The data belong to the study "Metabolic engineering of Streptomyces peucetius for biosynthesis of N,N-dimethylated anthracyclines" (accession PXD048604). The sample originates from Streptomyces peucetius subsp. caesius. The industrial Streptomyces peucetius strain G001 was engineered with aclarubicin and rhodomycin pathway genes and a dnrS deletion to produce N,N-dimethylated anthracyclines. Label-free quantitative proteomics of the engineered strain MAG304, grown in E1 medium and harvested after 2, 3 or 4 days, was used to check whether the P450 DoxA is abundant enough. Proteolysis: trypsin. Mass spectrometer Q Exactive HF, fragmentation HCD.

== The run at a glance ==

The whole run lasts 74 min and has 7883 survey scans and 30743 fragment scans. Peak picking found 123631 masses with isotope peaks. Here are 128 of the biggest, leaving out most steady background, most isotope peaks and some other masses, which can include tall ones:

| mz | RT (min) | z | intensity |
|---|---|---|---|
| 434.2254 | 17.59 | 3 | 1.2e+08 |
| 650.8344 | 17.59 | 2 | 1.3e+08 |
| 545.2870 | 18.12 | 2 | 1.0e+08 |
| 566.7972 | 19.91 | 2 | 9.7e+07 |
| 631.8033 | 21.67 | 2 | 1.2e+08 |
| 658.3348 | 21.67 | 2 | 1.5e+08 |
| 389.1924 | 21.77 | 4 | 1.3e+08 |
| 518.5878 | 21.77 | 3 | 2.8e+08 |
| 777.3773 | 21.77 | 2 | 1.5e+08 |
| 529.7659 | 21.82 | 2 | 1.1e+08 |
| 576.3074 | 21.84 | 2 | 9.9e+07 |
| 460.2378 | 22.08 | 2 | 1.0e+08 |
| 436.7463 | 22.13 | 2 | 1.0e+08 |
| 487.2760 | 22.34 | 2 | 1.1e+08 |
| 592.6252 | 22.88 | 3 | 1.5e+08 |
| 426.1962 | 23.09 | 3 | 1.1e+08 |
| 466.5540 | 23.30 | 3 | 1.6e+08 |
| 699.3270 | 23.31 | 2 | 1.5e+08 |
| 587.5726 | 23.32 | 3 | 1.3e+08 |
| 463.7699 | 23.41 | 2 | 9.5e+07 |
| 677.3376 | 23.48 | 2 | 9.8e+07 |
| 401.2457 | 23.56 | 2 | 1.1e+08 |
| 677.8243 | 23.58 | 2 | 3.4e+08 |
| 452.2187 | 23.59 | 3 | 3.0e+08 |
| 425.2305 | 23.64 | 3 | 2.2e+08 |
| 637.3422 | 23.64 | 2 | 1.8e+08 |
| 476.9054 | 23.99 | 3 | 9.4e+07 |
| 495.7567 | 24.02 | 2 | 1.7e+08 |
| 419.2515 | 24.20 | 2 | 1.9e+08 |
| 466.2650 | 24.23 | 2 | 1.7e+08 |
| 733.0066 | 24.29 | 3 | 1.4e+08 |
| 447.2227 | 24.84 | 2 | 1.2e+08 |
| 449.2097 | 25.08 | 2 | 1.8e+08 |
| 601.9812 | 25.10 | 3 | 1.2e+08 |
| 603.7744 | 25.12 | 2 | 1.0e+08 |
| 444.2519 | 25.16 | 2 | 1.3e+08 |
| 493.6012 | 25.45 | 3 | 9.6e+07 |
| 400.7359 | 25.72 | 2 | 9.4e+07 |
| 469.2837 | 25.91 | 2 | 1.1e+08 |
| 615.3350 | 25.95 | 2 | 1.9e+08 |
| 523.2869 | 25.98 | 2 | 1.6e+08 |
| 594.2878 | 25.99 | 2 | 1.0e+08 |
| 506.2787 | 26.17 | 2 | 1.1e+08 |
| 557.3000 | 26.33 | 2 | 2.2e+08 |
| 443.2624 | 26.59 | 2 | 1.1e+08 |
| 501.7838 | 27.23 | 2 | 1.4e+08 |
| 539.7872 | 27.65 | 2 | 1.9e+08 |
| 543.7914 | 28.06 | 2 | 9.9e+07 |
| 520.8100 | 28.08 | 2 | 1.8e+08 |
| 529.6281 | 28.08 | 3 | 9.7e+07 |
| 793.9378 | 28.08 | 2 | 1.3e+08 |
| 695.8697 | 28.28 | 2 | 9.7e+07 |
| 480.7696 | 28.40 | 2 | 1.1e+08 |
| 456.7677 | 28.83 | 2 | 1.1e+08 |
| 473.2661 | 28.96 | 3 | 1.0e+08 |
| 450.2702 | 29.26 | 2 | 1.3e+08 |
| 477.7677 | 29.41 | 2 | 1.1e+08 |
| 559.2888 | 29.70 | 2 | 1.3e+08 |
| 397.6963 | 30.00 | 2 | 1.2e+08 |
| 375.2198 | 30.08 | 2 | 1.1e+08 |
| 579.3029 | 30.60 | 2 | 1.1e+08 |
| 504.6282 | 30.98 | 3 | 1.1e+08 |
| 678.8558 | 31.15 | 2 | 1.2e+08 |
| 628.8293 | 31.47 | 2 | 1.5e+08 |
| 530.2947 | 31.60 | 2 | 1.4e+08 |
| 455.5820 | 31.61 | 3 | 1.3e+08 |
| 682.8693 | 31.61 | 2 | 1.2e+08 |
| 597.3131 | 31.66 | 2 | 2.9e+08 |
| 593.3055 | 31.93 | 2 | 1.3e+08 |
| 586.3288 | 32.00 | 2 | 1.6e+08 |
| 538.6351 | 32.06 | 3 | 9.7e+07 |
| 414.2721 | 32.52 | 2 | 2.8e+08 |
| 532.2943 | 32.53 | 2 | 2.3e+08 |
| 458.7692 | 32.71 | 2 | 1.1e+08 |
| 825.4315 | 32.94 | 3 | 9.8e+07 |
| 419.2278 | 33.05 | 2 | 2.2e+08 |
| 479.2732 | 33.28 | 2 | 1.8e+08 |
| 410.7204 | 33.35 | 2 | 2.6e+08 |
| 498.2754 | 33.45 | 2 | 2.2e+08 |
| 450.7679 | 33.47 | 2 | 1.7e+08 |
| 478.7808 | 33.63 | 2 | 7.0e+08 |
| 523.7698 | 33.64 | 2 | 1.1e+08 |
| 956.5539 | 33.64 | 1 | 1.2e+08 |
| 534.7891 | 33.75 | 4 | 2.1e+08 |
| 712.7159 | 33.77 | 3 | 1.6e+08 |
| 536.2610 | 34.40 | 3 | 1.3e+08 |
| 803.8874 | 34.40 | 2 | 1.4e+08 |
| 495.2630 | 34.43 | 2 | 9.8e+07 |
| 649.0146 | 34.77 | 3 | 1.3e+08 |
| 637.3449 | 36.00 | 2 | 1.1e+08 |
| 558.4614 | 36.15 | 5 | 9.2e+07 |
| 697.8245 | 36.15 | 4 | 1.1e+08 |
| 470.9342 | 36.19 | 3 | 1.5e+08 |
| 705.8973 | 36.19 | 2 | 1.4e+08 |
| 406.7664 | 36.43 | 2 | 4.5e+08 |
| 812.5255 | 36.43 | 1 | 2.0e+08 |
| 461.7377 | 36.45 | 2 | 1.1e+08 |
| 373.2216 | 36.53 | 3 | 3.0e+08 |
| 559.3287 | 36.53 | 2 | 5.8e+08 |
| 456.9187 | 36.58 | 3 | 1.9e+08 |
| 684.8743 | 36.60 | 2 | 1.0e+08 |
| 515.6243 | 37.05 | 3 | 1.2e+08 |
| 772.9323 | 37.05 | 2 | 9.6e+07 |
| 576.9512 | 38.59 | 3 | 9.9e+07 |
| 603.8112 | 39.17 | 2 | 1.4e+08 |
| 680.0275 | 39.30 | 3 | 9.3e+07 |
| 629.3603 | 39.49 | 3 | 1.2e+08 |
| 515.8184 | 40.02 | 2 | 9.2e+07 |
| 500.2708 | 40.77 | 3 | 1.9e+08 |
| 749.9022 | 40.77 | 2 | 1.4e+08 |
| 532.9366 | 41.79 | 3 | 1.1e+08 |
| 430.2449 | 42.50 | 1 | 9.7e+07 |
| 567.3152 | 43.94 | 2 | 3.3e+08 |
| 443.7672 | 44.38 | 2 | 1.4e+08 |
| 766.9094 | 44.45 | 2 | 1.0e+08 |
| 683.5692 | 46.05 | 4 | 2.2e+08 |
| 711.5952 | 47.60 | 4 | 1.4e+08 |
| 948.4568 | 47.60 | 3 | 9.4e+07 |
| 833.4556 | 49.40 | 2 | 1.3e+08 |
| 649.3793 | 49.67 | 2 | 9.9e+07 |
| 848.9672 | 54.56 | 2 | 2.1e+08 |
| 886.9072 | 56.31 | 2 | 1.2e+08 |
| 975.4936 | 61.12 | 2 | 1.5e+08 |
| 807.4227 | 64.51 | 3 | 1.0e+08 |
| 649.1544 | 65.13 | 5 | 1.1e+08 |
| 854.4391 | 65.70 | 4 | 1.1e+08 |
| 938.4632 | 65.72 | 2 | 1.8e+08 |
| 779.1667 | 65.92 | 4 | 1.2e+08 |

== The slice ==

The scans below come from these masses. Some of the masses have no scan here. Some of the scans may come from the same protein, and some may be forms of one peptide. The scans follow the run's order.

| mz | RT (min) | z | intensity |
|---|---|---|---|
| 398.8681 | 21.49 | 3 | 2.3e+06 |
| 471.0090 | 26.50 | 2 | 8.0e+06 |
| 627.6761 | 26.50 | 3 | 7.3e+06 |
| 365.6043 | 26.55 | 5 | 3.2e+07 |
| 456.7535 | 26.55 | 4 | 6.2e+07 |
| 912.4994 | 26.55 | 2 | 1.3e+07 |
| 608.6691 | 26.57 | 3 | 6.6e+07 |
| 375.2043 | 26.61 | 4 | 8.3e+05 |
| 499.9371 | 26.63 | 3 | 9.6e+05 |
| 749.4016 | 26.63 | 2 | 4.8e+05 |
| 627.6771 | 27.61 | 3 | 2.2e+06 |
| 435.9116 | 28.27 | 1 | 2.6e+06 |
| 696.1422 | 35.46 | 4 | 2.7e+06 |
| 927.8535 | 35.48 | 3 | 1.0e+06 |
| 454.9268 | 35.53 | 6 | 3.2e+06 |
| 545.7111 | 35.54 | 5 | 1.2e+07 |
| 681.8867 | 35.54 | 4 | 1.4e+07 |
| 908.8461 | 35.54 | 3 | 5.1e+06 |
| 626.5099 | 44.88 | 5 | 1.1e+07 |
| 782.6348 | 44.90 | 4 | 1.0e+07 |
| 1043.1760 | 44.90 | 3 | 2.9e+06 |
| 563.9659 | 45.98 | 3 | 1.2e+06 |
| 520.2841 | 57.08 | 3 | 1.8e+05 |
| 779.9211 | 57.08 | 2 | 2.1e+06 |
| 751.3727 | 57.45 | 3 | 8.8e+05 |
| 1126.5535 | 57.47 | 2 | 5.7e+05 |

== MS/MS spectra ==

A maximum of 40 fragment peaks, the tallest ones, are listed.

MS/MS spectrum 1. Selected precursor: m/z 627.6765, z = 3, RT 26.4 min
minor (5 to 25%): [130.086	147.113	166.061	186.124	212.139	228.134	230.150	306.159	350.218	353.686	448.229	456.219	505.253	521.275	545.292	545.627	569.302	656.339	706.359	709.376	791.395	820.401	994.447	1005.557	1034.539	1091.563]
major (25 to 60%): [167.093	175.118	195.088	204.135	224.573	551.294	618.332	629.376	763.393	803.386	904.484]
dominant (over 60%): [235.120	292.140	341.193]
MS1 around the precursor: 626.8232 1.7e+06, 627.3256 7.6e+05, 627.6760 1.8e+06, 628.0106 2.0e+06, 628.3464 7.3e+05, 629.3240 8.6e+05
Assignments: 341.193 y3+ | 763.393 y7+ | 204.135 y2+ | 551.294 y5-H2O+ | 904.484 b8+ | 618.332 int PH(+57.02)VNI | 1034.539 y10+ | 569.302 y5+ | 456.219 y4+ | 706.359 y6+ | 130.086 y1-NH3+ | 147.113 y1+ | 521.275 b4+ | 230.150 b2+ | 505.253 int PH(+57.02)VN | 353.686 y6++ | 212.139 b2-H2O+ | 186.124 y2-H2O+ | 1005.557 b9+
Likeliest peptide: TKPH(+57.02)VNIGTIGHIDHGK - possible, 45% / (+57.02)-TKPHVNIGTIGHIDHGK - unlikely, 15% / none of these - possible, 40%
Source protein: Elongation factor Tu (tuf, A0ABY6ICY7), if the peptide is right

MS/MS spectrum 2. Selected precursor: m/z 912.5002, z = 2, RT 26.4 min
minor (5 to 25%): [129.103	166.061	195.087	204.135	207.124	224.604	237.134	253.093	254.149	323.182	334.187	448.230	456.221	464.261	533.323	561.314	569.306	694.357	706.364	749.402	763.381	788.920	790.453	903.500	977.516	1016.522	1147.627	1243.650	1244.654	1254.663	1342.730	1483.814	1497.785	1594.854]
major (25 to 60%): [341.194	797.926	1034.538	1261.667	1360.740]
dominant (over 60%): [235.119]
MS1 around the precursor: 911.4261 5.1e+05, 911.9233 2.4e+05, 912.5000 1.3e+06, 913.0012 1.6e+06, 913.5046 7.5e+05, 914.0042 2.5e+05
Assignments: 235.119 int PH | 797.926 y15++ | 341.194 y3+ | 1261.667 y12+ | 1034.538 y10+ | 1360.740 y13+ | 763.381 y7+ | 334.187 int PHV | 456.221 y4+ | 129.103 y1-H2O+ | 788.920 y15-H2O++ | 561.314 int PHVNI | 448.230 int PHVN | 1147.627 y11+ | 207.124 int PH-CO | 749.402 y14++ | 569.306 y5+ | 903.500 parent-H2O++ | 1244.654 y12-H2O+ iso1 | 464.261 b4+ | 1016.522 y10-H2O+ | 204.135 y2+ | 195.087 int GH | 1594.854 y15+ | 1483.814 b14+ | 977.516 y9+ | 706.364 y6+ | 790.453 b7+ | 237.134 int HV | 1497.785 y14+ | 1243.650 y12-H2O+ | 1342.730 y13-H2O+ | 253.093 int DH | 323.182 y3-H2O+
Likeliest peptide: TKPHVNIGTIGHIDHGK - confident, 99%
Source protein: Elongation factor Tu (tuf, A0ABY6ICY7)

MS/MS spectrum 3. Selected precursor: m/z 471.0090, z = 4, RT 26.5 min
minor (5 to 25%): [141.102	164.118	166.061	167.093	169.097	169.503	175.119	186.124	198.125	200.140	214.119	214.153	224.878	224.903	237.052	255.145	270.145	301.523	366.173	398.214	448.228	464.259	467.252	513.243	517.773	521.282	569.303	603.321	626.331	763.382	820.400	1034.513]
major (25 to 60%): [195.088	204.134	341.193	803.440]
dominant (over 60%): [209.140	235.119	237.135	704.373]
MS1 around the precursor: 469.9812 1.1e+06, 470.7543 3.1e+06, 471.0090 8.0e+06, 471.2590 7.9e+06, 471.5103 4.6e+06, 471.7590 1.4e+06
Relative to scan 2, this peptide measures about 57.02 Da heavier. Shared peaks include that scan's b4+ and y2+. Shifted by that mass: that scan's y3+ to 398.214, y4+ to 513.243, y5+ to 626.331, y6+ to 763.382, y7+ to 820.400.
Assignments: 204.134 y2+ | 398.214 y3+ | 763.382 y6+ | 186.124 y2-H2O+ | 820.400 y7+ | 517.773 y9++ | 464.259 b4+ | 513.243 y4+ | 626.331 y5+ | 467.252 y8++
Likeliest peptide: TKPHVNIGTIGHIDH(+57.02)GK - possible, 50% / TKPHVNIGTIGHID(+57.02)HGK - unlikely, 10% / TKPHVNIGTIGH(+57.02)IDHGK - unlikely, 5% / none of these - unlikely, 35%
Source protein: Elongation factor Tu (tuf, A0ABY6ICY7), if the peptide is right

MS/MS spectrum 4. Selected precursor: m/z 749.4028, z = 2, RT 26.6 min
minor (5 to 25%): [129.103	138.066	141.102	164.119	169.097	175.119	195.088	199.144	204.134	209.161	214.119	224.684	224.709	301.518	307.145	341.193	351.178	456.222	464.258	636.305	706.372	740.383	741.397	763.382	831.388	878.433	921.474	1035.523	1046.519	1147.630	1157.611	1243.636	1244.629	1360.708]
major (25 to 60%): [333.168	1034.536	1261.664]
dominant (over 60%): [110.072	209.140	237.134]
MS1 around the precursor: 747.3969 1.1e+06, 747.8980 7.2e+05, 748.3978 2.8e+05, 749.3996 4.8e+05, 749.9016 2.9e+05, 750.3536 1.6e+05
Relative to scan 2, this peptide measures about 326.19 Da lighter. Shared peaks include scan 2's y2+, y3+, y4+, y6+, y7+, y10+, y11+ and y12+. Moved by the same mass: scan 2's b7+ to 464.258 (b4+ here), b14+ to 1157.611 (b11+ here).
Assignments: 209.140 a2+ | 110.072 H immonium | 237.134 b2+ | 1261.664 y12+ | 333.168 b3-H2O+ | 1034.536 y10+ | 341.193 y3+ | 129.103 y1-H2O+ | 351.178 b3+ | 1244.629 y12-NH3+ | 195.088 int GH | 1243.636 y12-H2O+ | 763.382 y7+ | 456.222 y4+ | 464.258 b4+ | 1360.708 y13+ | 1157.611 b11+ | 740.383 parent-H2O++ | 214.119 int VN | 1147.630 y11+ | 204.134 y2+ | 706.372 y6+
Likeliest peptide: HVNIGTIGHIDHGK - confident, 99%
Source protein: Elongation factor Tu (tuf, A0ABY6ICY7)

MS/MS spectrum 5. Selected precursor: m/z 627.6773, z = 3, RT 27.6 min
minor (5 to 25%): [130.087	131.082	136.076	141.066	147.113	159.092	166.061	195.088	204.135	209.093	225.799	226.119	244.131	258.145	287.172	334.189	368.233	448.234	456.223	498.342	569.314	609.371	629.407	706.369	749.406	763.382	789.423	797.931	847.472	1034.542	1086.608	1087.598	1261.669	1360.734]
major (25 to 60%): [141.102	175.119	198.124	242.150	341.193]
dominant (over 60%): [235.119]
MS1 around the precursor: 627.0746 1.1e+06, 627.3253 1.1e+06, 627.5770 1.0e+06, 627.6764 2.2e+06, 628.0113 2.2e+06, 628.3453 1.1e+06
Assignments: 341.193 y3+ | 763.382 y7+ | 1034.542 y10+ | 1360.734 y13+ | 287.172 b2+ | 1261.669 y12+ | 334.189 int PHV | 147.113 y1+ | 797.931 y15++ | 749.406 y14++ | 204.135 y2+ | 706.369 y6+ | 130.087 y1-NH3+ | 569.314 y5+ | 456.223 y4+ | 847.472 b7+ | 448.234 int PHVN | 789.423 y15-NH3++
Likeliest peptide: TK(+57.02)PHVNIGTIGHIDHGK - possible, 45% / (+57.02)-TKPHVNIGTIGHIDHGK - unlikely, 20% / none of these - unlikely, 35%
Source protein: Elongation factor Tu (tuf, A0ABY6ICY7), if the peptide is right

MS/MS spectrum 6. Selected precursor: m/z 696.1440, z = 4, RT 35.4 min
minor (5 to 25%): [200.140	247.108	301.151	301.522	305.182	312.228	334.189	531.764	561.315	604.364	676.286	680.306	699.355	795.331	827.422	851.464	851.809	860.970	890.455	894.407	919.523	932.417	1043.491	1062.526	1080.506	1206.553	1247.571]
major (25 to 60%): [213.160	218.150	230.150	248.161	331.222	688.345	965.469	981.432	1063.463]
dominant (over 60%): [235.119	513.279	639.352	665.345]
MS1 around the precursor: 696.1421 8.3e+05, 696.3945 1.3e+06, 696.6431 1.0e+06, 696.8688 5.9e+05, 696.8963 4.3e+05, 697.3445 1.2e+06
Assignments: 248.161 y2+ | 230.150 b2+ | 860.970 y16++ | 604.364 y6+ | 851.464 y24+++
Likeliest peptide: TKPHVNIGTIGHIDHGK(+57.02)TTLTAAITK - unlikely, 15% / TKPHVNIGTIGHIDH(+57.02)GKTTLTAAITK - unlikely, 10% / TKPHVNIGTIGH(+57.02)IDHGKTTLTAAITK - unlikely, 10% / none of these - likely, 65%
Source protein: Elongation factor Tu (tuf, A0ABY6ICY7), if the peptide is right

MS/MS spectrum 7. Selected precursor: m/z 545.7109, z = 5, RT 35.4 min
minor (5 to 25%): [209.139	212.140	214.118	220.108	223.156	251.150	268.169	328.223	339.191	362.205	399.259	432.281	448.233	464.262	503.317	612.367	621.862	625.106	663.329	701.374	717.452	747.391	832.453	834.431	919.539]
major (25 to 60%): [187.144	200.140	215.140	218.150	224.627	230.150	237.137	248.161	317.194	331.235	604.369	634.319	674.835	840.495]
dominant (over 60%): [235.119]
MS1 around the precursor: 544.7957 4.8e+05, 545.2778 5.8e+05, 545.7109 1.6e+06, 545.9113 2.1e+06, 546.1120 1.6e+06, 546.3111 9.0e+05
Assignments: 248.161 y2+ | 604.369 y6+ | 230.150 b2+ | 919.539 y9+ | 832.453 y16++ | 464.262 b4+ | 432.281 y4+ | 503.317 y5+ | 212.140 b2-H2O+ | 717.452 y7+ | 448.233 int PHVN | 339.191 b6++ | 612.367 y12-H2O++
Likeliest peptide: TKPHVNIGTIGHIDHGKTTLTAAITK - probable, 90%
Source protein: Elongation factor Tu (tuf, A0ABY6ICY7)

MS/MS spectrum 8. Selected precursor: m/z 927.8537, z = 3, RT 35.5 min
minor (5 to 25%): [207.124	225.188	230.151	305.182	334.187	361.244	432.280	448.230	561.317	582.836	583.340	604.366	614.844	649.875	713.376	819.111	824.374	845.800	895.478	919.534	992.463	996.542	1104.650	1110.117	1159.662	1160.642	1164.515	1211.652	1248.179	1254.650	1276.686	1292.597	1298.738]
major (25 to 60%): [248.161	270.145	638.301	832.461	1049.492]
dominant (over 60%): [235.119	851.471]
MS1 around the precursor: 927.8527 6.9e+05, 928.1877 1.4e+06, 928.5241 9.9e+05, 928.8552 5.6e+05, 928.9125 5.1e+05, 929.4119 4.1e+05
Assignments: 851.471 y24+++ | 248.161 y2+ | 832.461 y15++ | 1159.662 y22++ | 230.151 b2+ | 1110.117 y21++ | 561.317 int PHVNI | 334.187 int PHV | 996.542 y19++ | 1276.686 y24++ | 649.875 y12++ | 361.244 y3+ | 448.230 int PHVN | 432.280 y4+ | 1298.738 y12+ | 919.534 y9+ | 604.366 y6+ | 1104.650 y11+
Likeliest peptide: TKPHVNIGTIGHIDH(+57.02)GKTTLTAAITK - unlikely, 25% / TKPHVNIGTIGHIDHGK(+57.02)TTLTAAITK - unlikely, 15% / none of these - possible, 60%
Source protein: Elongation factor Tu (tuf, A0ABY6ICY7), if the peptide is right

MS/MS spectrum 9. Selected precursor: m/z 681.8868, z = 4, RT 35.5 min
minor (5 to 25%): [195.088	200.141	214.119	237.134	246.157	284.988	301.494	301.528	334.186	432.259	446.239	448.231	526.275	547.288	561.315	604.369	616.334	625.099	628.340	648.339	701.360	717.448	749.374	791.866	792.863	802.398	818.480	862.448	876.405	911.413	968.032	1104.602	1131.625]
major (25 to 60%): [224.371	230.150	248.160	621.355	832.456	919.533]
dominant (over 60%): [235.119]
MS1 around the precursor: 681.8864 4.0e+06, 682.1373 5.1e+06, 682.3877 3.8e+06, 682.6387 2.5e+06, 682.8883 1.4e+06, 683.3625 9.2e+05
Same neutral mass as scan 7, in a different charge state and at about the same time. Shared peaks include scan 7's b2+, y2+, y6+, y7+, y9+ and y16++.
Assignments: 248.160 y2+ | 230.150 b2+ | 919.533 y9+ | 832.456 y16++ | 621.355 y12++ | 604.369 y6+ | 968.032 y19++ | 561.315 int PHVNI | 717.448 y7+ | 334.186 int PHV | 448.231 int PHVN | 628.340 b12++
Likeliest peptide: TKPHVNIGTIGHIDHGKTTLTAAITK - probable, 90%
Source protein: Elongation factor Tu (tuf, A0ABY6ICY7)

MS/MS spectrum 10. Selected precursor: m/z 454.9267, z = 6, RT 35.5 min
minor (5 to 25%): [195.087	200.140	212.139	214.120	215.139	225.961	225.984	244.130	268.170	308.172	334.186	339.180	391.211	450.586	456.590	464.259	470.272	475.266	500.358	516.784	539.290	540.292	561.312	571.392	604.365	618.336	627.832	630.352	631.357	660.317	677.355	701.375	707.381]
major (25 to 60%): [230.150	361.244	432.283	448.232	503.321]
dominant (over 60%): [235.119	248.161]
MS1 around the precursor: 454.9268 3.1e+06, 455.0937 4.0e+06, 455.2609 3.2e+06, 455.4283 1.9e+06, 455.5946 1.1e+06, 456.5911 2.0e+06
Same neutral mass as scan 9, in a different charge state and at about the same time. The peaks in common include scan 9's b2+, y2+ and y6+.
Assignments: 248.161 y2+ | 235.119 int PH | 432.283 y4+ | 230.150 b2+ | 503.321 y5+ | 361.244 y3+ | 448.232 int PHVN | 212.139 b2-H2O+ | 464.259 b4+ | 195.087 int GH | 604.365 y6+ | 215.139 int TI | 334.186 int PHV | 244.130 int TAA | 308.172 int IGH | 561.312 int PHVNI | 618.336 int PHVNIG | 214.120 int VN
Likeliest peptide: TKPHVNIGTIGHIDHGKTTLTAAITK - probable, 90%
Source protein: Elongation factor Tu (tuf, A0ABY6ICY7)

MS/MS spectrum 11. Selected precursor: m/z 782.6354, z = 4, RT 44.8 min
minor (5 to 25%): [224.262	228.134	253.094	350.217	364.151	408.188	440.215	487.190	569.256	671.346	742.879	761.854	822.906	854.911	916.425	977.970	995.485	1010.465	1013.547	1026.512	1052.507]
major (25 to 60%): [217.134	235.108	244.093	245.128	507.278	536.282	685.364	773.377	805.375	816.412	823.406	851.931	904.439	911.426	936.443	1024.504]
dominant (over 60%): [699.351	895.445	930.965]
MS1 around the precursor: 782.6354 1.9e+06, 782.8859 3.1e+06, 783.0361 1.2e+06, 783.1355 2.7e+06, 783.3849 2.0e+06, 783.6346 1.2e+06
Assignments: 699.351 b6+ | 895.445 y15++ | 930.965 y16++ | 507.278 y8++ | 816.412 y13++ | 911.426 b8+ | 685.364 y11++ | 536.282 b5+ | 851.931 y14++ | 1024.504 b9+ | 235.108 int AY | 244.093 int NE | 1013.547 y8+ | 1052.507 y18++ | 440.215 int PDLN | 350.217 b3+ | 569.256 int PDLNE | 995.485 y17++ | 742.879 y12++ | 228.134 int LN | 253.094 int HD
Likeliest peptide: VLHDAYPDLNEASAFDQIDKAPEERQR - confident, 99%
Source protein: Elongation factor Tu (tuf, A0ABY6ICY7)

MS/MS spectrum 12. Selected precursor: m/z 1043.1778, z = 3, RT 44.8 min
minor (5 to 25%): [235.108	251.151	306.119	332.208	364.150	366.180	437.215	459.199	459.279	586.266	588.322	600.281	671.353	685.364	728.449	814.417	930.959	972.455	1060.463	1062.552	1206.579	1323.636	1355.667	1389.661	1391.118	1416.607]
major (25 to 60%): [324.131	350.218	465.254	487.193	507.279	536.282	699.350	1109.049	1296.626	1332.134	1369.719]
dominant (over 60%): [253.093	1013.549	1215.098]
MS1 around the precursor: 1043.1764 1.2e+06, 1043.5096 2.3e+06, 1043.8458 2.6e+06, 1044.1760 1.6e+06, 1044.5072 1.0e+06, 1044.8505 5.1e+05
The same neutral mass as scan 11, in a different charge state and at about the same time. Recurring here: scan 11's b3+, b5+, b6+, y8+, y8++, y11++ and y16++.
Assignments: 1215.098 y21++ | 253.093 int HD | 1013.549 y8+ | 350.218 b3+ | 536.282 b5+ | 699.350 b6+ | 1332.134 y23++ | 507.279 y8++ | 1109.049 y19++ | 324.131 int HDA | 487.193 int HDAY | 1296.626 y22++ | 1369.719 y11+ | 972.455 y25+++ | 685.364 y11++ | 1206.579 y21-NH3++ | 671.353 a6+ | 1389.661 y24++ | 588.322 y4+ | 251.151 int LH | 332.208 b3-H2O+ | 814.417 y6+ | 366.180 int LHD | 459.279 y3+ | 235.108 int AY | 437.215 int LHDA | 1323.636 y23-NH3++ | 930.959 y16++
Likeliest peptide: VLHDAYPDLNEASAFDQIDKAPEERQR - probable, 90%
Source protein: Elongation factor Tu (tuf, A0ABY6ICY7)

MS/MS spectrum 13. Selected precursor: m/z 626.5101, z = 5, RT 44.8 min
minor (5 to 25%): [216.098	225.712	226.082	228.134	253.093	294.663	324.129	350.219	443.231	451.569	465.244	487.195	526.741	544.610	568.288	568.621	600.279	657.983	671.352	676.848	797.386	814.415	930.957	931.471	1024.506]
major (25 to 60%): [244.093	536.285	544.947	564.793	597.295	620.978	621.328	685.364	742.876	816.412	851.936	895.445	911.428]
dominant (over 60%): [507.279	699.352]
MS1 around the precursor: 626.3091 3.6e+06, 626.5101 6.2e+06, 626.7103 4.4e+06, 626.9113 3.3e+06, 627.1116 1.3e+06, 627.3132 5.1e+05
Assignments: 699.352 b6+ | 507.279 y8++ | 742.876 y12++ | 816.412 y13++ | 536.285 b5+ | 911.428 b8+ | 685.364 y11++ | 597.295 y15+++ | 621.328 y10++ | 895.445 y15++ | 564.793 y9++ | 851.936 y14++ | 244.093 int NE | 544.947 y13+++ iso1 | 620.978 y16+++ | 671.352 a6+ | 544.610 y13+++ | 568.621 y14+++ iso1 | 324.129 int HDA | 294.663 y4++ | 676.848 y11-NH3++ | 226.082 int NE-H2O | 1024.506 b9+ | 930.957 y16++ | 465.244 b4+ | 253.093 int HD | 443.231 y7++ | 814.415 y6+ | 350.219 b3+ | 797.386 y6-NH3+ | 568.288 y14+++ | 228.134 int LN | 487.195 int HDAY | 216.098 int NE-CO
Likeliest peptide: VLHDAYPDLNEASAFDQIDKAPEERQR via the M+1 peak - confident, 98%
Source protein: Elongation factor Tu (tuf, A0ABY6ICY7)

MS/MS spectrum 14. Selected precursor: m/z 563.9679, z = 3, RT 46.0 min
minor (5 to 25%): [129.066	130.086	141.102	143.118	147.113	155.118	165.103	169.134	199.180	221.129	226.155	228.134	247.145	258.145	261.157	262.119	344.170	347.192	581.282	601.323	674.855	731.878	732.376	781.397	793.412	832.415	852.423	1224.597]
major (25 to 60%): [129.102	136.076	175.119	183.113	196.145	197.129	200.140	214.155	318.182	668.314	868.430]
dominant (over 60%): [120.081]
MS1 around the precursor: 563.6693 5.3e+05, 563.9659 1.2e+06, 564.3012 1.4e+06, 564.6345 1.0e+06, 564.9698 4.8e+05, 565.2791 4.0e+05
Assignments: 120.081 F immonium | 200.140 a2+ | 129.102 y1-H2O+ | 147.113 y1+ | 258.145 y2-H2O+ | 130.086 y1-NH3+ | 228.134 b2+ | 732.376 y13++ iso1 | 731.878 y13++ | 347.192 y3+ | 601.323 y11++ | 674.855 y12++
Likeliest peptide: NLNFNVRPGSLMAEK - probable, 90%

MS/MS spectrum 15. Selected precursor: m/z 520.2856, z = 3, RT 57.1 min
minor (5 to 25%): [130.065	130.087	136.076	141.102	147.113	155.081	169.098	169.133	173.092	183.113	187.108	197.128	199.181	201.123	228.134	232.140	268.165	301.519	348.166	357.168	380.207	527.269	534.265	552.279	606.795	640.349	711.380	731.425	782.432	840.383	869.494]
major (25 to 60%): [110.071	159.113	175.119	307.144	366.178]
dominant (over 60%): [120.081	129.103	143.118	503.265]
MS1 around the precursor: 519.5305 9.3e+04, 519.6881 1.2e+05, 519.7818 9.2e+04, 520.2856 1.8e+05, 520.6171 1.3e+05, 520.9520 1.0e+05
Assignments: 129.103 y1-H2O+ | 503.265 y4+ | 120.081 F immonium | 159.113 a2+ | 307.144 y2+ | 869.494 y8+ | 130.087 y1-NH3+ | 147.113 y1+ | 187.108 b2+ | 169.098 b2-H2O+ | 268.165 int PGL
Likeliest peptide: SVIDQFPGLVPVC(+57.02)K - probable, 90%

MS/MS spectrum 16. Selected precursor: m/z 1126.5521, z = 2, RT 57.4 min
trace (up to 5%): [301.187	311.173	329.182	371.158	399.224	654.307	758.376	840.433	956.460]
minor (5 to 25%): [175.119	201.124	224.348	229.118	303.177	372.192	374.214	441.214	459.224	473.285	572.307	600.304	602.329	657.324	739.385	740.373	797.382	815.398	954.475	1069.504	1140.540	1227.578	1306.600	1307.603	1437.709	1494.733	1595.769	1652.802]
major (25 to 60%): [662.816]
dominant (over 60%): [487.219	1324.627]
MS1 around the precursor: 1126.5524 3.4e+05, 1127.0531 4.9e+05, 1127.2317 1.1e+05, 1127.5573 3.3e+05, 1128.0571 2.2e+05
Assignments: 1324.627 y12+ | 487.219 b4+ | 662.816 y12++ | 600.304 b5+ | 572.307 a5+ | 229.118 int LD | 954.475 y8+ | 372.192 b3+ | 797.382 b8-H2O+ | 374.214 y3+ | 1652.802 y16+ | 657.324 b6+ | 1494.733 y14+ | 473.285 y4+ | 739.385 y6+ | 175.119 y1+ | 1069.504 y9+ | 602.329 y5+ | 1307.603 y12-NH3+ | 1140.540 y10+ | 1227.578 y11+ | 1437.709 y13+ | 201.124 int LD-CO | 459.224 a4+ | 815.398 b8+ | 303.177 y2+ | 1595.769 y15+ | 840.433 y7+ | 329.182 int IGTG | 654.307 y12-NH3++ | 371.158 int PSAD | 758.376 b7+ | 399.224 int LDIG
Likeliest peptide: (-17.03)-QFLDIGTGLPSADNTHEVAQR - confident, 99%

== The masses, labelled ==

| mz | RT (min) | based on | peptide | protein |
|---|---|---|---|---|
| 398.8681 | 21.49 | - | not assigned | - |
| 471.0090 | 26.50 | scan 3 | TKPHVNIGTIGHIDH(+57.02)GK (uncertain) | tuf, if the peptide is right |
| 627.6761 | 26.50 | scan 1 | TKPH(+57.02)VNIGTIGHIDHGK (only a guess) | tuf, if the peptide is right |
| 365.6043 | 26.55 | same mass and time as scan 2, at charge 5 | TKPHVNIGTIGHIDHGK | tuf |
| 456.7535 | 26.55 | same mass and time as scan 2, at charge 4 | TKPHVNIGTIGHIDHGK | tuf |
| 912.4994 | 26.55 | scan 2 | TKPHVNIGTIGHIDHGK | tuf |
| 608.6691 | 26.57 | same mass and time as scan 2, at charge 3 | TKPHVNIGTIGHIDHGK | tuf |
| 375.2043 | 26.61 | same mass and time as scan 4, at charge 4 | HVNIGTIGHIDHGK | tuf |
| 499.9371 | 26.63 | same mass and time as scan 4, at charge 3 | HVNIGTIGHIDHGK | tuf |
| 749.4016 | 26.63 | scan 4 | HVNIGTIGHIDHGK | tuf |
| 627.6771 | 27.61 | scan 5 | TK(+57.02)PHVNIGTIGHIDHGK (only a guess) | tuf, if the peptide is right |
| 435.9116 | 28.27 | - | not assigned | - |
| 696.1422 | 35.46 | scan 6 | TKPHVNIGTIGHIDHGK(+57.02)TTLTAAITK (only a guess) | tuf, if the peptide is right |
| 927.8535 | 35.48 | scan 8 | TKPHVNIGTIGHIDH(+57.02)GKTTLTAAITK (only a guess) | tuf, if the peptide is right |
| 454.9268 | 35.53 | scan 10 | TKPHVNIGTIGHIDHGKTTLTAAITK | tuf |
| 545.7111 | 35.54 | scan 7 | TKPHVNIGTIGHIDHGKTTLTAAITK | tuf |
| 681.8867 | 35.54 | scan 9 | TKPHVNIGTIGHIDHGKTTLTAAITK | tuf |
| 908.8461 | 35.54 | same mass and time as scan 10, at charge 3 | TKPHVNIGTIGHIDHGKTTLTAAITK | tuf |
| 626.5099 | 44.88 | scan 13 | VLHDAYPDLNEASAFDQIDKAPEERQR via the M+1 peak | tuf |
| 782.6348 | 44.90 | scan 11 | VLHDAYPDLNEASAFDQIDKAPEERQR | tuf |
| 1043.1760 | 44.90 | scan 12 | VLHDAYPDLNEASAFDQIDKAPEERQR | tuf |
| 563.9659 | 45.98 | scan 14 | NLNFNVRPGSLMAEK | - |
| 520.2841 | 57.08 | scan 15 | SVIDQFPGLVPVC(+57.02)K | - |
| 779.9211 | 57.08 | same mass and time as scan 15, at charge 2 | SVIDQFPGLVPVC(+57.02)K | - |
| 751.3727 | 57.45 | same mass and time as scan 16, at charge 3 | (-17.03)-QFLDIGTGLPSADNTHEVAQR | - |
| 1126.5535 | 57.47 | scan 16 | (-17.03)-QFLDIGTGLPSADNTHEVAQR | - |

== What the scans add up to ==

- Scans 2, 4, 7, 9, 10, 11, 12 and 13: 4 peptides of Elongation factor Tu (tuf, A0ABY6ICY7). These scans cover residues 9-61 of its 397 residues. Scans 1, 3, 5, 6 and 8 may belong here too.